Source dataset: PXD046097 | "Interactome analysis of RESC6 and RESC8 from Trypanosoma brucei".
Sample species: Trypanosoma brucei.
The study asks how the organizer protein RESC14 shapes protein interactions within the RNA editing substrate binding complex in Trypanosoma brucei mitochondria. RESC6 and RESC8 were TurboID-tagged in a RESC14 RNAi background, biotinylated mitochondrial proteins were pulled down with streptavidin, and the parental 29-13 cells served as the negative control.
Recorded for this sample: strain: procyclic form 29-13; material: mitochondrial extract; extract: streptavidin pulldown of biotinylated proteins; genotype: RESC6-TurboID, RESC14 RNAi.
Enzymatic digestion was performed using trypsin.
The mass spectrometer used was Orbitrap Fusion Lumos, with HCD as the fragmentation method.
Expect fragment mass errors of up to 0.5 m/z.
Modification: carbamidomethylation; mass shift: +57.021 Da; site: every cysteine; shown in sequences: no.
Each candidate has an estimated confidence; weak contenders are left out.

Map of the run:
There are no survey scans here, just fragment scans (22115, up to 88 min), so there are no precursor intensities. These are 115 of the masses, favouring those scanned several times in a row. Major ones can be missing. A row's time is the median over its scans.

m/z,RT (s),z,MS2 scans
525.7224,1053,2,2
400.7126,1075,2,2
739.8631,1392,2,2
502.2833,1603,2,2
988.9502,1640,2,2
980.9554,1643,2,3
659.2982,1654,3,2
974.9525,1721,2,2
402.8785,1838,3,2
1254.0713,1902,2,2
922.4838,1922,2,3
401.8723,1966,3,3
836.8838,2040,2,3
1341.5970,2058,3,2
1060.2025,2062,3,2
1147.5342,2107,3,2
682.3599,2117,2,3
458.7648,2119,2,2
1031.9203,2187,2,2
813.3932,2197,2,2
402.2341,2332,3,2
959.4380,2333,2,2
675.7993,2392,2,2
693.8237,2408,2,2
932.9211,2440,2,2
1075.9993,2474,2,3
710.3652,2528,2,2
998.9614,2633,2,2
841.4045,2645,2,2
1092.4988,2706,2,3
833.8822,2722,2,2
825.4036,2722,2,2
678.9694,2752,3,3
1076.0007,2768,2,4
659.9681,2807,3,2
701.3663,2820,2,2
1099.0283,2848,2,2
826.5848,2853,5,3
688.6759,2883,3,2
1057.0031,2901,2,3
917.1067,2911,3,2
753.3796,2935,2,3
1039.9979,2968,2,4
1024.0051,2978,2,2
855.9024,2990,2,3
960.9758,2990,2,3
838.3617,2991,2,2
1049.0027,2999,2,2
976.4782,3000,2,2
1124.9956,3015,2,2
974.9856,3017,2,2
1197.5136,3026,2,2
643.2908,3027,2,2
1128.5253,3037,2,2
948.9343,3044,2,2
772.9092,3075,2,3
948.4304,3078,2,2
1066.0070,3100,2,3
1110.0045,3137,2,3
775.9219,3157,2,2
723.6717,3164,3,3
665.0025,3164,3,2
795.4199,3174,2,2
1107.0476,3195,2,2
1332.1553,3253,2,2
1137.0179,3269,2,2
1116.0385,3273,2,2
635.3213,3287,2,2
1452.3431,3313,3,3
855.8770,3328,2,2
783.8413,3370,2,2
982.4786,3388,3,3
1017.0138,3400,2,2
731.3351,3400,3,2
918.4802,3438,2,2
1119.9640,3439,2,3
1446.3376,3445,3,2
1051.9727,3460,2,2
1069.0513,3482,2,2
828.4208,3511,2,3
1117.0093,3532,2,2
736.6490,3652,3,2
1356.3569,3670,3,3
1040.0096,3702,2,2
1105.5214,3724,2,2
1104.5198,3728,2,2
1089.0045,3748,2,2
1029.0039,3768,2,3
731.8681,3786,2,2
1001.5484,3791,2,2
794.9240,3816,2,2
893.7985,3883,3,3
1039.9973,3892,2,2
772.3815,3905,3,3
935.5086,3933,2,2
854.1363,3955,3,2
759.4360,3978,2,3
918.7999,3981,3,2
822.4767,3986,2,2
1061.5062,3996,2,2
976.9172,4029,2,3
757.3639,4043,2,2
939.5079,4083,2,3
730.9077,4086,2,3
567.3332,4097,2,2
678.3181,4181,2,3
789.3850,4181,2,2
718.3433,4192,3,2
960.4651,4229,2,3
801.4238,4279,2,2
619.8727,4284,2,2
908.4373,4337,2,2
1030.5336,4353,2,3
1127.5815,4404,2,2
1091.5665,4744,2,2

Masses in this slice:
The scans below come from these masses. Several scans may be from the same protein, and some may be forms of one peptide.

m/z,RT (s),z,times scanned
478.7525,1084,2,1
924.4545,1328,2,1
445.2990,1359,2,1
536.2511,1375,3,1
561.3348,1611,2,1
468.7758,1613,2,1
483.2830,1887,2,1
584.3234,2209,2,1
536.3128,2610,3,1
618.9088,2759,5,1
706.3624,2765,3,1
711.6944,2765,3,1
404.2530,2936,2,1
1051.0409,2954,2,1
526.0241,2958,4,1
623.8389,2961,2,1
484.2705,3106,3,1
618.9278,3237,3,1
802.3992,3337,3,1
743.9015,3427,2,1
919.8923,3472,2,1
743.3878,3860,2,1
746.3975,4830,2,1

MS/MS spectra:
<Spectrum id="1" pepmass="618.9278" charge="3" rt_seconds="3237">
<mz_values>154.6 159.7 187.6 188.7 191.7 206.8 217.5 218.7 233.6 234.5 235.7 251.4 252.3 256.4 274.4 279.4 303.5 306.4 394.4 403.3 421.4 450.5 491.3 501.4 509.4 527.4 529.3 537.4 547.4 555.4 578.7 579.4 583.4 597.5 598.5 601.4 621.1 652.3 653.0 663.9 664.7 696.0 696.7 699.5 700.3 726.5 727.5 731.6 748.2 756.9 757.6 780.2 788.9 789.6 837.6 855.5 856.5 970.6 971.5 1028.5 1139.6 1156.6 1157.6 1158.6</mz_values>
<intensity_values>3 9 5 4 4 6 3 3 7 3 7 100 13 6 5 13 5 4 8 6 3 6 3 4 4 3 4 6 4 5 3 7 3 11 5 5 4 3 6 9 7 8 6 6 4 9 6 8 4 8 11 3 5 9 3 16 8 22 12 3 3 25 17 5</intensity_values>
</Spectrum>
Proposed peptides:
* DYDASM[+15.9949]WDEEFFRK: near certain, 99%
Source protein: Reiske iron-sulfur protein, mitochondrial (Tb09.211.4700, Q38D40)
Peak identities: a2 at 251.4; y8 at 1156.6; y7 at 970.6; y8 isotope at 1157.6; y6 at 855.5; b2 at 279.4; y7 isotope at 971.5; y4 at 597.5; y5 at 726.5; y11^2+ at 731.6; b3 at 394.4; y6 isotope at 856.5; y10^2+ at 696.0; y3 at 450.5; y4 isotope at 598.5; y8-NH3 at 1139.6; y6-H2O at 837.6

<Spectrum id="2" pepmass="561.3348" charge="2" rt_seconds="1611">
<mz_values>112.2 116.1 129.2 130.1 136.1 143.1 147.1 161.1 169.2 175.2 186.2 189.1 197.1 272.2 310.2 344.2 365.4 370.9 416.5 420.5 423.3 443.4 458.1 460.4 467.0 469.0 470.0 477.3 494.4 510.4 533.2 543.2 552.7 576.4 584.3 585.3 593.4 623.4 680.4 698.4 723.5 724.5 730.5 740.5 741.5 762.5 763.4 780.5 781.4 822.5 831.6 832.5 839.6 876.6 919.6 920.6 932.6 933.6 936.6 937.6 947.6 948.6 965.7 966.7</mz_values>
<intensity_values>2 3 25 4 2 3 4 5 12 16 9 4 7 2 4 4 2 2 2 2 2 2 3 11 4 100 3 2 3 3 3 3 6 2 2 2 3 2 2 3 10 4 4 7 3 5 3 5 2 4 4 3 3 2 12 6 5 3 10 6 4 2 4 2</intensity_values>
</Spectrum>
Proposed peptides:
* GKPVFVYRR: near certain, 99%
Source protein: Reiske iron-sulfur protein, mitochondrial (Tb09.211.4700, Q38D40)
Peak identities: y7^2+ at 469.0; y1 at 175.2; b2-NH3 at 169.2; y7-NH3 or a8 at 919.6; y7 at 936.6; y5-NH3 at 723.5; b2 at 186.2; y5 at 740.5; y7 isotope at 937.6; y5-NH3 isotope at 724.5; b8 at 947.6; y6-NH3 at 822.5; y3 at 494.4; y4 at 593.4; y5 isotope at 741.5; y6 at 839.6; y4-NH3 at 576.4; b8 isotope at 948.6; imm Y at 136.1; b4-NH3 at 365.4; y3-NH3 at 477.3

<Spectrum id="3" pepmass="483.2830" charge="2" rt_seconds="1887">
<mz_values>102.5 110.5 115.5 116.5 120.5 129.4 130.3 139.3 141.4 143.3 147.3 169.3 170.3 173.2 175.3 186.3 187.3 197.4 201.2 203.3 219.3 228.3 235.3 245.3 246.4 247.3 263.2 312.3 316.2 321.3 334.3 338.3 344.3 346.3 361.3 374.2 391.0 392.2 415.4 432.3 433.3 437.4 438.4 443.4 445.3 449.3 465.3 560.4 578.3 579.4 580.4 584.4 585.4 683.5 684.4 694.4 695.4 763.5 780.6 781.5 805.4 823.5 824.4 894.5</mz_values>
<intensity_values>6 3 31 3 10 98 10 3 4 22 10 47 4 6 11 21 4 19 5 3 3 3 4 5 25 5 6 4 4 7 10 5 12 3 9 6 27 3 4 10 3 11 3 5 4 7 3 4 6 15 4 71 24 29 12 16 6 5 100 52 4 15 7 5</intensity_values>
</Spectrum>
Relative to scan 2, the neutral mass is about 156.10 Da lighter. Recurring here: scan 2's b2 and y1. Moved by the same mass: that scan's y3 to 338.3 (y2 here), y4 to 437.4 (y3 here), y5 to 584.4 (y4 here), y6 to 683.5 (y5 here), y7 to 780.6 (y6 here).
Proposed peptides:
* GKPVFVYR: near certain, 99%
Source protein: Reiske iron-sulfur protein, mitochondrial (Tb09.211.4700, Q38D40)
Peak identities: y6 at 780.6; y4 at 584.4; y6 isotope at 781.5; b2-NH3 at 169.3; y5 at 683.5; y6^2+ at 391.0; y4 isotope at 585.4; b2 at 186.3; y5 isotope at 684.4; y3 at 437.4; y1 at 175.3; y2-NH3 at 321.3; y2 at 338.3; y3 isotope at 438.4

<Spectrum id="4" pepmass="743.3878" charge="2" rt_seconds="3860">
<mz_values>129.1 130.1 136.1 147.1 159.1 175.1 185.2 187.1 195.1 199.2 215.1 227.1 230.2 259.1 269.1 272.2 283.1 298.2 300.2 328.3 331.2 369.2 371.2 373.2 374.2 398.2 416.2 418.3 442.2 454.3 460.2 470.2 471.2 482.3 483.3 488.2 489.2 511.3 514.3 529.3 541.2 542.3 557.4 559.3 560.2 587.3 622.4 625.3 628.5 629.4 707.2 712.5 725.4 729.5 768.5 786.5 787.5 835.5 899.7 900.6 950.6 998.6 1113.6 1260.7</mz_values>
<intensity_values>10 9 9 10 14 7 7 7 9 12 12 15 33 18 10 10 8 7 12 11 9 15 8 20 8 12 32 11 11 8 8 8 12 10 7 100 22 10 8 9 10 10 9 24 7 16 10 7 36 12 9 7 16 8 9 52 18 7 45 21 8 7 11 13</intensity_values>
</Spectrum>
Proposed peptides:
* [-17.0265]-QM[+15.9949]NDVLGTPLSALK: near certain, 99%
Source protein: Reiske iron-sulfur protein, mitochondrial (Tb09.211.4700, Q38D40)
Peak identities: b4 at 488.2; y8 at 786.5; y9 at 899.7; y6 at 628.5; a5 at 559.3; b4 isotope at 489.2; y9 isotope at 900.6; b3 at 373.2; y8 isotope at 787.5; b2 at 259.1; b5 at 587.3; b4-NH3 at 471.2; y6 isotope at 629.4; y4 at 418.3; y11 at 1113.6; y1 at 147.1; y1-H2O at 129.1; y11^2+ at 557.4; y8-H2O at 768.5; y3 at 331.2; y7 at 729.5; b4-H2O at 470.2; a4 at 460.2; y7-NH3 at 712.5; y10 at 998.6

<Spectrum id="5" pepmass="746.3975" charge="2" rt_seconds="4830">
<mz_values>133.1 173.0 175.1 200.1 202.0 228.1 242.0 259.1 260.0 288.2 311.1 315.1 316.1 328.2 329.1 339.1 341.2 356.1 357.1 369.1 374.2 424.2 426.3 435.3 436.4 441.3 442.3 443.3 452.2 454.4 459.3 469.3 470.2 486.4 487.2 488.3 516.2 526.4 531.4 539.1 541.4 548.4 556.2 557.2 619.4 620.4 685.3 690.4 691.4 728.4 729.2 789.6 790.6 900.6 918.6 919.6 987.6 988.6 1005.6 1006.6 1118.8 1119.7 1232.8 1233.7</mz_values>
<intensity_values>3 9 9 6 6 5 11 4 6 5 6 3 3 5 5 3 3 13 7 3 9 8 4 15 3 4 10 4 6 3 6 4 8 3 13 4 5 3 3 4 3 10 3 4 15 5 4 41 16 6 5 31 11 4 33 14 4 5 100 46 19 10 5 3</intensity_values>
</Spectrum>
Proposed peptides:
* DGSNLSEVAALFLR: near certain, 99%
Source protein: CH-like domain-containing protein (Tb08.29H22.870, Q57VY9)
Peak identities: y9 at 1005.6; y9 isotope at 1006.6; y6 at 690.4; y8 at 918.6; y7 at 789.6; y10 at 1118.8; y6 isotope at 691.4; y3 at 435.3; y5 at 619.4; y8 isotope at 919.6; b5 at 487.2; b4-H2O at 356.1; y7 isotope at 790.6; b3-H2O at 242.0; y10 isotope at 1119.7; y4 at 548.4; y1 at 175.1; b2 at 173.0; b4 at 374.2; b5-NH3 at 470.2; a5 at 459.3; b3 at 260.0; y5 isotope at 620.4; y11 at 1232.8; y2 at 288.2; y9-NH3 at 988.6; b5 isotope at 488.3; y9-H2O at 987.6; b5-H2O at 469.3; b6-NH3 at 557.2; y8-H2O at 900.6; b7-H2O at 685.3; b6-H2O at 556.2; y3 isotope at 436.4; y4-NH3 at 531.4; y11 isotope at 1233.7

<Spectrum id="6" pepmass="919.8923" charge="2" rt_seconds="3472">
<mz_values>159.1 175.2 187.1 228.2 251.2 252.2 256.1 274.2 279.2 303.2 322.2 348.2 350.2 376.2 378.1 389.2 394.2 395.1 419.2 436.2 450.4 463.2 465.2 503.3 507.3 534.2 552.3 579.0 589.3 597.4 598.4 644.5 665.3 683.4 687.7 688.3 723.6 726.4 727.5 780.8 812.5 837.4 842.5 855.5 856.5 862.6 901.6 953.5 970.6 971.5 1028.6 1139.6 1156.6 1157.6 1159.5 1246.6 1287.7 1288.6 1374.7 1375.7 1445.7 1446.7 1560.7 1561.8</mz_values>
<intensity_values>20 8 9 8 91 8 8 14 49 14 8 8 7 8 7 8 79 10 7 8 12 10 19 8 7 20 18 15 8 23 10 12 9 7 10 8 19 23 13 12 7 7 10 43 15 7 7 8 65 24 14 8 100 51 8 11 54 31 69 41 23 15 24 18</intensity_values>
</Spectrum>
Compared with scan 1, this peptide measures about 15.99 Da lighter. The peaks in common include that scan's b2, b3, y3, y4, y5, y6, y7 and y8. Shifted by that mass, divided by the ion's charge: scan 1's y11^2+ to 723.6.
Proposed peptides:
* DYDASMWDEEFFRK: near certain, 99%
Source protein: Reiske iron-sulfur protein, mitochondrial (Tb09.211.4700, Q38D40)
Peak identities: y8 at 1156.6; a2 at 251.2; b3 at 394.2; y10 at 1374.7; y7 at 970.6; y9 at 1287.7; y8 isotope at 1157.6; b2 at 279.2; y6 at 855.5; y10 isotope at 1375.7; y9 isotope at 1288.6; y7 isotope at 971.5; y12 at 1560.7; y11 at 1445.7; y4 at 597.4; y5 at 726.4; imm W at 159.1; b5-H2O at 534.2; y11^2+ at 723.6; b4 at 465.2; b5 at 552.3; y12 isotope at 1561.8; y8^2+ at 579.0; y11 isotope at 1446.7; y6 isotope at 856.5; y2 at 303.2; y5 isotope at 727.5; y3 at 450.4; y9^2+ at 644.5; b3 isotope at 395.1; y4 isotope at 598.4; b6-H2O at 665.3; y8-NH3 at 1139.6; b3-H2O at 376.2; y7-NH3 at 953.5; b6 at 683.4; y13^2+ at 862.6; y6-H2O at 837.4

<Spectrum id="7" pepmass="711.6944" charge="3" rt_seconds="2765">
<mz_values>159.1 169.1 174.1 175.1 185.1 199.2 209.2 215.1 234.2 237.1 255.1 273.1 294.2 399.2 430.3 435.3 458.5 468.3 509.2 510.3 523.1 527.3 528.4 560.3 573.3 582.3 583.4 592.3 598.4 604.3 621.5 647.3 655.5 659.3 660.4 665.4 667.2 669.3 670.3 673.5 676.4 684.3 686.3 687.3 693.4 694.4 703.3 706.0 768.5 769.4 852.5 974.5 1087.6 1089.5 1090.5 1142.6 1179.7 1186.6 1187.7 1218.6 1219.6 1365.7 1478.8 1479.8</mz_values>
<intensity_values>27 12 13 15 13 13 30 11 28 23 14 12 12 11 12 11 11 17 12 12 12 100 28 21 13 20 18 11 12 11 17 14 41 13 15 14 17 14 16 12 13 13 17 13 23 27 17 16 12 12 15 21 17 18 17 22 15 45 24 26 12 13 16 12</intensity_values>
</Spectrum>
Proposed peptides:
* DRPVNSW[+31.9898]SDEFLKPPVSK: very likely, 85%
* something unlisted: long shot, 15%
Source protein: Reiske iron-sulfur protein, mitochondrial (Tb09.211.4700, Q38D40)
Peak identities: y5 at 527.3; y6 at 655.5; y5 isotope at 528.4; y2 at 234.2; b10 at 1218.6; b8 at 974.5; b5 at 582.3; b9 at 1089.5; b4 at 468.3; y16^3+ at 621.5; prec-H2O^3+ at 706.0; b12 at 1478.8; b14^2+ at 852.5; b6 at 669.3; b2-NH3 at 255.1; b11 at 1365.7; b3^2+ at 185.1; b12 isotope at 1479.8; y4 at 430.3; y7 at 768.5; b10 isotope at 1219.6; y9^2+ at 523.1; y8^2+ at 458.5

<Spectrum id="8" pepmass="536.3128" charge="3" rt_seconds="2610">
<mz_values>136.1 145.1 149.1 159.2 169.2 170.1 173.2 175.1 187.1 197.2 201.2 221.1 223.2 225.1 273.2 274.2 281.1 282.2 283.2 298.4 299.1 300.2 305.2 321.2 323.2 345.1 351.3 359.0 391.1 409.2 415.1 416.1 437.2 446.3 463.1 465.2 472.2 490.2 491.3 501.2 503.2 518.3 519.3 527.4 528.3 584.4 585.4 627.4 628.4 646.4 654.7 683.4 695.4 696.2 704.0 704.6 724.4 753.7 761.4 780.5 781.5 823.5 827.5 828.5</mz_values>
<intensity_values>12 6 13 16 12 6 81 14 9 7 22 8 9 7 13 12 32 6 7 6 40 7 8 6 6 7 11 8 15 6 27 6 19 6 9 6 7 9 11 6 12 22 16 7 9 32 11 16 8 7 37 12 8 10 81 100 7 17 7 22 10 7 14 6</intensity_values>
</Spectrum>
Compared with scan 3, this peptide measures about 641.37 Da heavier. Recurring here: scan 3's y1, y3, y4, y5 and y6. Shifted by that mass: scan 3's b2 to 827.5 (b7 here).
Proposed peptides:
* TVVWRGKPVFVYR: near certain, 99%
Source protein: Reiske iron-sulfur protein, mitochondrial (Tb09.211.4700, Q38D40)
Peak identities: a2 at 173.2; y11^2+ at 704.0; y10^2+ at 654.7; y4 at 584.4; y6 at 780.5; b2 at 201.2; y3 at 437.2; y12^2+ at 753.7; imm W at 159.2; y6^2+ or b10^3+ at 391.1; y1 at 175.1; b7 at 827.5; y5 at 683.4; imm Y at 136.1; y4 isotope at 585.4; y6 isotope at 781.5; b8^2+ at 463.1; y2-NH3 at 321.2; b7 isotope at 828.5

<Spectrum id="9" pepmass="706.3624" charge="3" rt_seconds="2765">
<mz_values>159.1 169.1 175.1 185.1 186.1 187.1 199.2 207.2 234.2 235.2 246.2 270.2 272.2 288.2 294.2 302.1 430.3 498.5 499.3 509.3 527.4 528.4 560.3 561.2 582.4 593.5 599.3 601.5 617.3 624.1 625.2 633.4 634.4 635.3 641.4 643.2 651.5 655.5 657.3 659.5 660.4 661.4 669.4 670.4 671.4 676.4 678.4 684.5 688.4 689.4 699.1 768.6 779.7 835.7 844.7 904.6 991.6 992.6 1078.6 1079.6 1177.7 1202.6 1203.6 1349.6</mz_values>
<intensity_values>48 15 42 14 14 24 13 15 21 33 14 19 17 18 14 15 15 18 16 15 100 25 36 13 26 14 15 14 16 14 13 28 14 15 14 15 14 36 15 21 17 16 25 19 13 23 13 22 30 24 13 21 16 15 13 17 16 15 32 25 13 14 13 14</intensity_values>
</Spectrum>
Against scan 7, this peptide measures about 16.00 Da lighter. Shared peaks include scan 7's b3^2+, b5, b6, y2, y4, y5, y6 and y7. Shifted by that mass, divided by the ion's charge: that scan's b10 to 1202.6, b11 to 1349.6, b14^2+ to 844.7.
Proposed peptides:
* DRPVNSW[+15.9949]SDEFLKPPVSK: very likely, 85%
* something unlisted: long shot, 15%
Source protein: Reiske iron-sulfur protein, mitochondrial (Tb09.211.4700, Q38D40)
Peak identities: y5 at 527.4; y6 at 655.5; b5 at 582.4; y5 isotope at 528.4; b6 at 669.4; y2 at 234.2; y7 at 768.6; b2 at 272.2; b14-H2O^2+ at 835.7; y4 at 430.3; b3^2+ at 185.1; y11^2+ at 624.1; b11 at 1349.6; b10 at 1202.6; b14^2+ at 844.7

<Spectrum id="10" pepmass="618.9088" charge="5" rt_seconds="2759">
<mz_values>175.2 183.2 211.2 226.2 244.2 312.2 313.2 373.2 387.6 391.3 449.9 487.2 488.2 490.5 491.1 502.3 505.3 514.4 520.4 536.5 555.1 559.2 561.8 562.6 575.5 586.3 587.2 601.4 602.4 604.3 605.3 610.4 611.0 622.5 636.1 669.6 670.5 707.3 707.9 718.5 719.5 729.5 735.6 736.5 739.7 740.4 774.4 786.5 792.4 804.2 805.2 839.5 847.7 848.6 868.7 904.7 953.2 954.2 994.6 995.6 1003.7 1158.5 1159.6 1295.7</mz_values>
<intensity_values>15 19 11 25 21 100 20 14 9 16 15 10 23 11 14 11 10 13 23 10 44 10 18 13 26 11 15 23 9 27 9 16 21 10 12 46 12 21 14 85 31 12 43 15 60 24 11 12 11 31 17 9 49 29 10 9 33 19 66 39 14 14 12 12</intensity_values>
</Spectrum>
Proposed peptides:
* QM[+15.9949]NDVLGTPLSALKHPETDEARFPDHR: near certain, 99%
Source protein: Reiske iron-sulfur protein, mitochondrial (Tb09.211.4700, Q38D40)
Peak identities: y2 at 312.2; y17-H2O^2+ at 994.6; y19^3+ at 739.7; y17^3+ at 669.6; y12^2+ at 735.6; y13^2+ at 804.2; b5 at 604.3; b4-NH3 at 488.2; y18^3+ at 707.3; y1 at 175.2; y7^2+ at 449.9; y17^2+ at 1003.7; y8^2+ at 514.4; y21^3+ at 792.4; b5-H2O at 586.3; b7 at 774.4; y13^3+ at 536.5; b4 at 505.3; y10^2+ or b12^2+ at 622.5; b5 isotope at 605.3

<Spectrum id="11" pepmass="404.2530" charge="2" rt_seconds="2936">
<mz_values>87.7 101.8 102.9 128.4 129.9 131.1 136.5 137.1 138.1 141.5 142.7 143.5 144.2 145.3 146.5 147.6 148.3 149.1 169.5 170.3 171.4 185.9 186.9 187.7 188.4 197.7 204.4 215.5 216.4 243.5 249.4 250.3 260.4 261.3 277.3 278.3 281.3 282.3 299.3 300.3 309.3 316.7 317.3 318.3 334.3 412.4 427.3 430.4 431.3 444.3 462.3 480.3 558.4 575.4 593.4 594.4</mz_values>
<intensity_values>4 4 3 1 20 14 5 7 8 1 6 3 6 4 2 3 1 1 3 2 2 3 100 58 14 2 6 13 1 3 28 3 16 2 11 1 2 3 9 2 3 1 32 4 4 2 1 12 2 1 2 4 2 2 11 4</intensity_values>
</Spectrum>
Proposed peptides:
* TIYLGKL: very likely, 95%
Source protein: Reiske iron-sulfur protein, mitochondrial (Tb09.211.4700, Q38D40)
Peak identities: y3 at 317.3; y2 at 260.4; b2 at 215.5; y4 at 430.4; y5 at 593.4; y3-H2O at 299.3; y5 isotope at 594.4; y4 isotope at 431.3

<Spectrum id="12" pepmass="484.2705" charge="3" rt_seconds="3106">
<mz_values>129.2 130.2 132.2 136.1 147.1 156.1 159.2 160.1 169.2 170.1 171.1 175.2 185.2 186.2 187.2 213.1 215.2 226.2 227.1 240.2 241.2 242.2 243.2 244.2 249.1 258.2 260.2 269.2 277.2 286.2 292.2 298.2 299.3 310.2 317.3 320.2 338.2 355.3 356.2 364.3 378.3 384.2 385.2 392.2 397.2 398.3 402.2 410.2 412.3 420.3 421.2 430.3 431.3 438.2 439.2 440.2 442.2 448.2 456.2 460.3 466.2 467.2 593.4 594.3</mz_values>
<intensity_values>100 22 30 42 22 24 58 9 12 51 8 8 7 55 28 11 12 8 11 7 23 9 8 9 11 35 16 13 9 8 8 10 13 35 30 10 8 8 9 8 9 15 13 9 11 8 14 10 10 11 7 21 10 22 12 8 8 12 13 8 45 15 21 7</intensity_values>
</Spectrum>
Compared with scan 11, this peptide measures about 643.30 Da heavier. The peaks in common include scan 11's y2, y3, y4 and y5.
Proposed peptides:
* WVDDKTIYLGKL: near certain, 99%
Source protein: Reiske iron-sulfur protein, mitochondrial (Tb09.211.4700, Q38D40)
Peak identities: imm W at 159.2; imm Y at 136.1; a2 at 258.2; y3 at 317.3; y1 at 132.2; y4 at 430.3; y5 at 593.4; y2 at 260.2; y3-H2O at 299.3; b2 at 286.2; y5 isotope at 594.3

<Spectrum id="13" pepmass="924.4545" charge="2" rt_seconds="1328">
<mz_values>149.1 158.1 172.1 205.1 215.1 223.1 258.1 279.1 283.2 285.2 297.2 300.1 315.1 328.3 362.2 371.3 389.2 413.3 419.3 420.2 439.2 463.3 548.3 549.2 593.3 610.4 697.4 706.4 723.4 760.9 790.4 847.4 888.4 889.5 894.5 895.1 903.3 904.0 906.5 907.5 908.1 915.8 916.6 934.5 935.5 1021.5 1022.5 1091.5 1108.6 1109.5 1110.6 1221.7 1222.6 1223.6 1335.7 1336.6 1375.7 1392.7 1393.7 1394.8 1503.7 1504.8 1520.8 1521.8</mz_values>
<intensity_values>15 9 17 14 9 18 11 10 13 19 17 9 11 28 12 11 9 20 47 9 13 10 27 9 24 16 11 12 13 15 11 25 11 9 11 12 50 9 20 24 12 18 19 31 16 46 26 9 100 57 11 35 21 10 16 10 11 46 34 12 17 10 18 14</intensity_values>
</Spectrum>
Proposed peptides: unknown

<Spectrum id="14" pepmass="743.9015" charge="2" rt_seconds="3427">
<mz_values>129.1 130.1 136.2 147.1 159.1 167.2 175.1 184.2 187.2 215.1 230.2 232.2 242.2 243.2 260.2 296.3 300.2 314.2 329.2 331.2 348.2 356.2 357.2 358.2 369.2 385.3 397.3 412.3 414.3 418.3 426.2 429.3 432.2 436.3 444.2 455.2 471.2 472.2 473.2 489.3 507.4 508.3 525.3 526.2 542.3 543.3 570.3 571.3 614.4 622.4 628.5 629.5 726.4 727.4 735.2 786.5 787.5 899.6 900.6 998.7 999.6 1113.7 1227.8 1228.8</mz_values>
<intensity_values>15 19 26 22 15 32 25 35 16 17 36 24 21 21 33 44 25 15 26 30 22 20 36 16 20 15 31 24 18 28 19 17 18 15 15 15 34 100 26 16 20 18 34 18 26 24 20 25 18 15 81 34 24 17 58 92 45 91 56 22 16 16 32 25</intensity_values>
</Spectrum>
Relative to scan 4, the neutral mass is about 1.03 Da heavier. Recurring here: scan 4's y1, y3, y4, y6, y8, y9, y10 and y11.
Proposed peptides:
* QMNDVLGTPLSALK: near certain, 99%
Source protein: Reiske iron-sulfur protein, mitochondrial (Tb09.211.4700, Q38D40)
Peak identities: b4-NH3 at 472.2; y8 at 786.5; y9 at 899.6; y6 at 628.5; prec-H2O^2+ at 735.2; y9 isotope at 900.6; y8 isotope at 787.5; b3-NH3 at 357.2; b4-H2O at 471.2; y6 isotope at 629.5; b2 or y2 at 260.2; y12 at 1227.8; y3 at 331.2; y4 at 418.3; b4-NH3 isotope at 473.2; b5-NH3 at 571.3; y12 isotope at 1228.8; a2 at 232.2; y1 at 147.1; y10 at 998.7; b2-H2O at 242.2; b5-H2O at 570.3; b3-H2O at 356.2; y12^2+ at 614.4; y11 at 1113.7; y10 isotope at 999.6; b4 at 489.3; y1-H2O at 129.1; y3-NH3 at 314.2

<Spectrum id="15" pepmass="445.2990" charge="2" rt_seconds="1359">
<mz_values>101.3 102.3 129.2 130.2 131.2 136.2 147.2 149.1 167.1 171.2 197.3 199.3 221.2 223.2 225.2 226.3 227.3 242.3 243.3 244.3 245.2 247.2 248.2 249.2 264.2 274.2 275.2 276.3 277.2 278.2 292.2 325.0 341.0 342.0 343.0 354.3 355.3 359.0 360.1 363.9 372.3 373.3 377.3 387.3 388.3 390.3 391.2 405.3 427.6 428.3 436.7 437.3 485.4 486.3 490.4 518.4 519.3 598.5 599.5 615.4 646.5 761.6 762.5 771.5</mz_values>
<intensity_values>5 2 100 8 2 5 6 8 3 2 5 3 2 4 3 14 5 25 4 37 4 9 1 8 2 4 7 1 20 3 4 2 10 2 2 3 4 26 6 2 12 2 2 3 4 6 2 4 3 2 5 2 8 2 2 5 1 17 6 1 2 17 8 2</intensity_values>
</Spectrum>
Proposed peptides:
* KYILKPK: near certain, 99%
Source protein: Reiske iron-sulfur protein, mitochondrial (Tb09.211.4700, Q38D40)
Peak identities: y1-H2O at 129.2; y2 at 244.3; y5 at 598.5; y6 at 761.6; y2-H2O at 226.3; y3 at 372.3; y6 isotope at 762.5; y4 at 485.4; b2-NH3 at 275.2; y5 isotope at 599.5; y1 at 147.2; imm Y at 136.2; b4 at 518.4; b3 at 405.3; b2-H2O at 274.2; y3-NH3 at 355.3; b3-NH3 at 388.3; b2 at 292.2; b3-H2O at 387.3; y3-H2O at 354.3; y3 isotope at 373.3; y4 isotope at 486.3; a2 at 264.2; a3 at 377.3; b5 at 646.5; b4 isotope at 519.3

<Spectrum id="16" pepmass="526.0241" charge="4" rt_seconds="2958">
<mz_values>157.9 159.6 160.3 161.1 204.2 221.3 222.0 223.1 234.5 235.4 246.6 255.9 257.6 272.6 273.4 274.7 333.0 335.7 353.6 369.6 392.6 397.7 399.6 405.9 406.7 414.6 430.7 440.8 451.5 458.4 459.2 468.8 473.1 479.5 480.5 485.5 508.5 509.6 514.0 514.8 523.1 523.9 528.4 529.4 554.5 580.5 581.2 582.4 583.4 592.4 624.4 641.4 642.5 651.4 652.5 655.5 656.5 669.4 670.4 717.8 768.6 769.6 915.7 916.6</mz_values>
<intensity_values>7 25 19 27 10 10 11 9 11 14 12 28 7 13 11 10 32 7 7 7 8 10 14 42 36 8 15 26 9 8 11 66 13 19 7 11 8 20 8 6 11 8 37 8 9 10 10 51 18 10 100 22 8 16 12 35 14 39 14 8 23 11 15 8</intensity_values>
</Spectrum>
Compared with scan 9, the neutral mass is about 16.00 Da lighter. Shared peaks include that scan's b5, b6, y6 and y7.
Proposed peptides:
* DRPVNSWSDEFLKPPVSK: near certain, 99%
Source protein: Reiske iron-sulfur protein, mitochondrial (Tb09.211.4700, Q38D40)
Peak identities: b5 at 582.4; b6 at 669.4; y6 at 655.5; y7 at 768.6; a6 at 641.4; b5 isotope at 583.4; b6-H2O at 651.4; y8 at 915.7; b6 isotope at 670.4; y6 isotope at 656.5; y9^2+ at 523.1; y7 isotope at 769.6; y10^2+ at 580.5; y8 isotope at 916.6; y8^2+ at 458.4; y9-H2O^2+ at 514.0

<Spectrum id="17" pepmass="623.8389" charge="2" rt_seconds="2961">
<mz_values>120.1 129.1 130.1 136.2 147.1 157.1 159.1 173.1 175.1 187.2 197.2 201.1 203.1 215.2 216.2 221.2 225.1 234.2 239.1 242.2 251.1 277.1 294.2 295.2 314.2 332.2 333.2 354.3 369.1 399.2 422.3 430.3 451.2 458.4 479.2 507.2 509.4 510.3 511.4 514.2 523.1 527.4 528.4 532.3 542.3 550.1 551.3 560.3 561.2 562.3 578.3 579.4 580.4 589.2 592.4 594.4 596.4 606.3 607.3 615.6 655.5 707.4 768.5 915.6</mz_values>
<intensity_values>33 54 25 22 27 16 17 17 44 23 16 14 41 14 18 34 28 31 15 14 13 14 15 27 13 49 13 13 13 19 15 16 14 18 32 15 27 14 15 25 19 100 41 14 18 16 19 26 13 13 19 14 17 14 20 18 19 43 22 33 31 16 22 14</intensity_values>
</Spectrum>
Compared with scan 16, this peptide measures about 854.40 Da lighter. Recurring here: that scan's y6, y7, y8, y8^2+ and y10^2+.
Proposed peptides:
* SDEFLKPPVSK: near certain, 99%
Source protein: Reiske iron-sulfur protein, mitochondrial (Tb09.211.4700, Q38D40)
Peak identities: y5 at 527.4; y1-H2O at 129.1; b3 at 332.2; a2 at 175.1; b2 at 203.1; y5 isotope at 528.4; imm F at 120.1; b4 at 479.2; y2 at 234.2; y6 at 655.5; y1 at 147.1; y5-H2O at 509.4; y7 at 768.5; b5 at 592.4; y8^2+ at 458.4; y2-H2O at 216.2; y10^2+ at 580.4; y4 at 430.3; y8 at 915.6; a4 at 451.2; b3-H2O at 314.2

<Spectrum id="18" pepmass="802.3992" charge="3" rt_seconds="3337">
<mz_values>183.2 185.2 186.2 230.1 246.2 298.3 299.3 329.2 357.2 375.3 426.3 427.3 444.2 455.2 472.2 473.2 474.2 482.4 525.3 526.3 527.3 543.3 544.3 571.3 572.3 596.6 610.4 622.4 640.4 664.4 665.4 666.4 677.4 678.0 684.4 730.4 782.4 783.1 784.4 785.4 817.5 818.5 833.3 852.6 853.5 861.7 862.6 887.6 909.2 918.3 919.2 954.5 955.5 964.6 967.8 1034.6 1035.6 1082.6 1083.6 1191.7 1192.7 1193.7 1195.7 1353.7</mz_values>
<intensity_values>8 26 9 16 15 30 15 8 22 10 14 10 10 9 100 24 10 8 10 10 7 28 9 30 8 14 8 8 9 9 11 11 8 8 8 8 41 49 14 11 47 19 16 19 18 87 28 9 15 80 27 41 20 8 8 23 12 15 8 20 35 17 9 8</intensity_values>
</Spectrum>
Proposed peptides:
* [-17.0265]-QMNDVLGTPLSALKHPETDEAR: near certain, 99%
Source protein: Reiske iron-sulfur protein, mitochondrial (Tb09.211.4700, Q38D40)
Peak identities: b4 at 472.2; y16^2+ at 861.7; y17^2+ at 918.3; y7 at 817.5; y14^2+ at 782.4; y8 at 954.5; b5 at 571.3; b10-H2O at 1034.6; b3 at 357.2; y8 isotope at 955.5; y16-H2O^2+ at 852.6; y7 isotope at 818.5; y15^2+ at 833.3; y9 at 1082.6; y2 at 246.2; a4 at 444.2; y3 at 375.3; y10 at 1195.7; b4-NH3 at 455.2; y9 isotope at 1083.6; b5 isotope at 572.3; y12^2+ at 677.4; a3 at 329.2; y12 at 1353.7; y18^2+ at 967.8; b6 at 684.4

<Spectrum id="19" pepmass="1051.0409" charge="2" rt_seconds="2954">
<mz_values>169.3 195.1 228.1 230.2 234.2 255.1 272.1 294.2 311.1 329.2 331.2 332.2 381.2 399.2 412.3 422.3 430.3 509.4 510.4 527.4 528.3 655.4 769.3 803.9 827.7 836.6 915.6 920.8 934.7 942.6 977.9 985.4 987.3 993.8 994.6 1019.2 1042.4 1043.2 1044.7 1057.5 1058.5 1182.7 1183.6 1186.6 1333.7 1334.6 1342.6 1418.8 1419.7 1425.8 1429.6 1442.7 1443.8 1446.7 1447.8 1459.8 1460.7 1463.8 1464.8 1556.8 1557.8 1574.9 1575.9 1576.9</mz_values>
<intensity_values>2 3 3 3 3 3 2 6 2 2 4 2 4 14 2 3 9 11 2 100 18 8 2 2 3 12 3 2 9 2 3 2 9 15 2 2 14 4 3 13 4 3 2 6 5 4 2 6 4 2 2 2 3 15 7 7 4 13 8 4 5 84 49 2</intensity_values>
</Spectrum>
Against scan 9, the neutral mass is about 16.00 Da lighter. Recurring here: that scan's b2, y2, y4, y5 and y6. Shifted by that mass, divided by the ion's charge: scan 9's b10 to 1186.6, b11 to 1333.7, b14^2+ to 836.6.
Proposed peptides:
* DRPVNSWSDEFLKPPVSK: near certain, 99%
Source protein: Reiske iron-sulfur protein, mitochondrial (Tb09.211.4700, Q38D40)
Peak identities: y5 at 527.4; b13 at 1574.9; b13 isotope at 1575.9; y5 isotope at 528.3; b12 at 1446.7; y17^2+ at 993.8; prec-H2O^2+ at 1042.4; b9 at 1057.5; b14^2+ at 836.6; y5-H2O at 509.4; b16^2+ at 934.7; y4 at 430.3; y6 at 655.4; b12 isotope at 1447.8; b10 at 1186.6; a12 at 1418.8; b11 at 1333.7; b13-NH3 at 1557.8; b13-H2O at 1556.8; b9 isotope at 1058.5; b11 isotope at 1334.6; y2 at 234.2; y9 at 1044.7; b2-NH3 at 255.1; y8 at 915.6; b12-NH3 at 1429.6; b8 at 942.6; b2 at 272.1; y4-H2O at 412.3

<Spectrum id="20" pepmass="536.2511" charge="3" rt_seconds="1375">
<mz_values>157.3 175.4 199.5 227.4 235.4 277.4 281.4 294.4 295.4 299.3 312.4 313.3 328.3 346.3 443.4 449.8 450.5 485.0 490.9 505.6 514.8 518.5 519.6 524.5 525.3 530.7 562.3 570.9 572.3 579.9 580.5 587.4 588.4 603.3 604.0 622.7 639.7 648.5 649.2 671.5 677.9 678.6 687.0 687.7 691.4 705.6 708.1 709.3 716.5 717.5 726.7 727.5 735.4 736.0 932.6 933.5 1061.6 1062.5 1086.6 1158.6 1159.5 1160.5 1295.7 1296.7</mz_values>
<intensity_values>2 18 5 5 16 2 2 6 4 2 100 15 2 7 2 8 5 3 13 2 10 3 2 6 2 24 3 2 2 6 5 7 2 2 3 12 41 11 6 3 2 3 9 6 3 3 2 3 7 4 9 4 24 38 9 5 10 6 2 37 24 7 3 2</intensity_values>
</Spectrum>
Compared with scan 10, this peptide measures about 1483.78 Da lighter. The peaks in common include that scan's y1, y2, y7^2+ and y12^2+.
Proposed peptides:
* HPETDEARFPDHR: near certain, 99%
Source protein: Reiske iron-sulfur protein, mitochondrial (Tb09.211.4700, Q38D40)
Peak identities: y2 at 312.4; b11-H2O^2+ at 639.7; prec-H2O^3+ at 530.7; y12^2+ at 735.4; y1 at 175.4; b2 at 235.4; y12^3+ at 490.9; y10^2+ at 622.7; b11^2+ at 648.5; y12-H2O^2+ at 726.7; y11^2+ at 687.0; y7^2+ at 449.8; y4 at 524.5; b5 at 580.5; b5-H2O at 562.3; b6-H2O at 691.4; b11 at 1295.7; y5 at 671.5; b6 at 709.3; b12-H2O^2+ at 708.1; y4 isotope at 525.3; b11 isotope at 1296.7

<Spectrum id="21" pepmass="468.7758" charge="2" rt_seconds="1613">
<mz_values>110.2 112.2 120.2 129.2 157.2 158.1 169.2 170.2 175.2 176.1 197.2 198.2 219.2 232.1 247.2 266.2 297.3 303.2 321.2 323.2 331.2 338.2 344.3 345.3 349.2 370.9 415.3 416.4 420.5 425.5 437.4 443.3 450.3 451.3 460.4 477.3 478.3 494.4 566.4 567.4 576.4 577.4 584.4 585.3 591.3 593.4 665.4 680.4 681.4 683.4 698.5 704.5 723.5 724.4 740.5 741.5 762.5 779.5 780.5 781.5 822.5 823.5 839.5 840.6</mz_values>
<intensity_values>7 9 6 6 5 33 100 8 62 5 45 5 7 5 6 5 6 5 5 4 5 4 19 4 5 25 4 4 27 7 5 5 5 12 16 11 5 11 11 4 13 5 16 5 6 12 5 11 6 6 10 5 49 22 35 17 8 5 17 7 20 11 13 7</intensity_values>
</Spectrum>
Relative to scan 2, this peptide measures about 185.12 Da lighter. Recurring here: that scan's y1, y3, y4, y5 and y6. Moved by the same mass: scan 2's b8 to 762.5 (b6 here).
Proposed peptides:
* PVFVYRR: near certain, 99%
Source protein: Reiske iron-sulfur protein, mitochondrial (Tb09.211.4700, Q38D40)
Peak identities: a2 at 169.2; y1 at 175.2; y5-NH3 at 723.5; b2 at 197.2; y5 at 740.5; y1-NH3 at 158.1; y6^2+ at 420.5; y5^2+ at 370.9; y5-NH3 isotope at 724.4; y6-NH3 at 822.5; b3 at 344.3; y5 isotope at 741.5; y6 at 839.5; y4-NH3 at 576.4; y4 at 593.4; y3-NH3 at 477.3; y3 at 494.4; y6-NH3 isotope at 823.5; b6 at 762.5; y6 isotope at 840.6; y4^2+ at 297.3; imm F at 120.2; y1-H2O at 157.2; y4-NH3 isotope at 577.4; b4 at 443.3; y3-NH3 isotope at 478.3; y2 at 331.2; a4 at 415.3

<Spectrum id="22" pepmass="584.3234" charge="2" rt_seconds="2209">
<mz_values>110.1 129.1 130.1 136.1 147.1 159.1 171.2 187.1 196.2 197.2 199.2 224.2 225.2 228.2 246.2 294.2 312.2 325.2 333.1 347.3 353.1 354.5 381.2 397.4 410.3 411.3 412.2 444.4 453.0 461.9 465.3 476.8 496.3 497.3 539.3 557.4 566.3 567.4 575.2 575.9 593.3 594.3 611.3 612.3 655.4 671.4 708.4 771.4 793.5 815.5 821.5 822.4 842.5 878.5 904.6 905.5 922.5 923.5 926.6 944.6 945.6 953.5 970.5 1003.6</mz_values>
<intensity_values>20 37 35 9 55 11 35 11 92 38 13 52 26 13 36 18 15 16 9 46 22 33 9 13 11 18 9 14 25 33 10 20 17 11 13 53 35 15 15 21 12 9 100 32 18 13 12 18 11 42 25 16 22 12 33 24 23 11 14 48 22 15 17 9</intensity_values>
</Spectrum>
Proposed peptides:
* QLE[-18.0106]GSNPLTVK: toss-up, 60%
* something unlisted: toss-up, 40%
Source protein: Reiske iron-sulfur protein, mitochondrial (Tb09.211.4700, Q38D40), if the peptide is right
Peak identities: b6 at 611.3; y1 at 147.1; y5 at 557.4; b2-H2O at 224.2; y3 at 347.3; y8 at 815.5; y1-H2O at 129.1; y2 at 246.2; b6 isotope at 612.3; b8 at 821.5; b9 at 922.5; b3 at 353.1; b8 isotope at 822.4; a3 at 325.2; y9 at 926.6; y6 at 671.4; y2-H2O at 228.2; b7 at 708.4; b6-H2O at 593.3; b9 isotope at 923.5; a8 at 793.5; b4 at 410.3; b10-H2O at 1003.6

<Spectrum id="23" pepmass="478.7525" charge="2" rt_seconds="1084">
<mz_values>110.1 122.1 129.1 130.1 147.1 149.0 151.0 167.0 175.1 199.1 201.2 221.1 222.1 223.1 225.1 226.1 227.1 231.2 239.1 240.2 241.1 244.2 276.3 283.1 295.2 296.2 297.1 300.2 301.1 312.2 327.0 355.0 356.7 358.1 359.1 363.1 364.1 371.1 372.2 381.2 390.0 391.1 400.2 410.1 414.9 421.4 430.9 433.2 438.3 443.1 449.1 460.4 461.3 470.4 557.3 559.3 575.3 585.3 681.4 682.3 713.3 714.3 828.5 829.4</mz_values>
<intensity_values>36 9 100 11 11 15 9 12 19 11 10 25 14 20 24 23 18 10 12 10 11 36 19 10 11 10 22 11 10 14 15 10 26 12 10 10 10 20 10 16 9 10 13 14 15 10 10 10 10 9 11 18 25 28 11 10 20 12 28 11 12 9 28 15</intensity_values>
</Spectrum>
Proposed peptides:
* KFNADHPK: near certain, 99%
Source protein: Uncharacterized protein (Tb04.2L9.400, Q581V3)
Peak identities: y1-H2O at 129.1; imm H at 110.1; y2 at 244.2; y7 at 828.5; y6 at 681.4; b4 at 461.3; b2 at 276.3; y3 at 381.2; y7 isotope at 829.4; y7^2+ at 414.9; b6 at 713.3; y6 isotope at 682.3; y1 at 147.1; b5-NH3 at 559.3

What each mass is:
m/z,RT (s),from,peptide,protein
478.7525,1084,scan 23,KFNADHPK,Tb04.2L9.400
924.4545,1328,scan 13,unassigned,-
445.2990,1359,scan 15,KYILKPK,"Reiske iron-sulfur protein, mitochondrial (Q38D40)"
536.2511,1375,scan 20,HPETDEARFPDHR,"Reiske iron-sulfur protein, mitochondrial (Q38D40)"
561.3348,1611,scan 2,GKPVFVYRR,"Reiske iron-sulfur protein, mitochondrial (Q38D40)"
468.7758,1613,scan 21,PVFVYRR,"Reiske iron-sulfur protein, mitochondrial (Q38D40)"
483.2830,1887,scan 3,GKPVFVYR,"Reiske iron-sulfur protein, mitochondrial (Q38D40)"
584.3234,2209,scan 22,QLE[-18.0106]GSNPLTVK (uncertain),"Reiske iron-sulfur protein, mitochondrial (Q38D40), if the peptide is right"
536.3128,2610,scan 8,TVVWRGKPVFVYR,"Reiske iron-sulfur protein, mitochondrial (Q38D40)"
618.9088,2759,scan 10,QM[+15.9949]NDVLGTPLSALKHPETDEARFPDHR,"Reiske iron-sulfur protein, mitochondrial (Q38D40)"
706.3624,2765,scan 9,DRPVNSW[+15.9949]SDEFLKPPVSK,"Reiske iron-sulfur protein, mitochondrial (Q38D40)"
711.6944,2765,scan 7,DRPVNSW[+31.9898]SDEFLKPPVSK,"Reiske iron-sulfur protein, mitochondrial (Q38D40)"
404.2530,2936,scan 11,TIYLGKL,"Reiske iron-sulfur protein, mitochondrial (Q38D40)"
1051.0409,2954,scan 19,DRPVNSWSDEFLKPPVSK,"Reiske iron-sulfur protein, mitochondrial (Q38D40)"
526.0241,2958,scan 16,DRPVNSWSDEFLKPPVSK,"Reiske iron-sulfur protein, mitochondrial (Q38D40)"
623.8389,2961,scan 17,SDEFLKPPVSK,"Reiske iron-sulfur protein, mitochondrial (Q38D40)"
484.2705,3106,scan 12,WVDDKTIYLGKL,"Reiske iron-sulfur protein, mitochondrial (Q38D40)"
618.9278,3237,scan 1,DYDASM[+15.9949]WDEEFFRK,"Reiske iron-sulfur protein, mitochondrial (Q38D40)"
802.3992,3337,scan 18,[-17.0265]-QMNDVLGTPLSALKHPETDEAR,"Reiske iron-sulfur protein, mitochondrial (Q38D40)"
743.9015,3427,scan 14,QMNDVLGTPLSALK,"Reiske iron-sulfur protein, mitochondrial (Q38D40)"
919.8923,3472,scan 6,DYDASMWDEEFFRK,"Reiske iron-sulfur protein, mitochondrial (Q38D40)"
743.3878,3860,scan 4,[-17.0265]-QM[+15.9949]NDVLGTPLSALK,"Reiske iron-sulfur protein, mitochondrial (Q38D40)"
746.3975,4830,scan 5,DGSNLSEVAALFLR,Tb08.29H22.870

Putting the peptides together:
- Scans 1, 2, 3, 4, 6, 7, 8, 9, 10, 11, 12, 14, 15, 16, 17, 18, 19, 20 and 21: 14 peptides of Reiske iron-sulfur protein, mitochondrial (Tb09.211.4700, Q38D40). These scans cover residues 35-52, 102-121, 186-199, 203-229 and 286-297 of its 297 residues. Scan 22 may belong here too.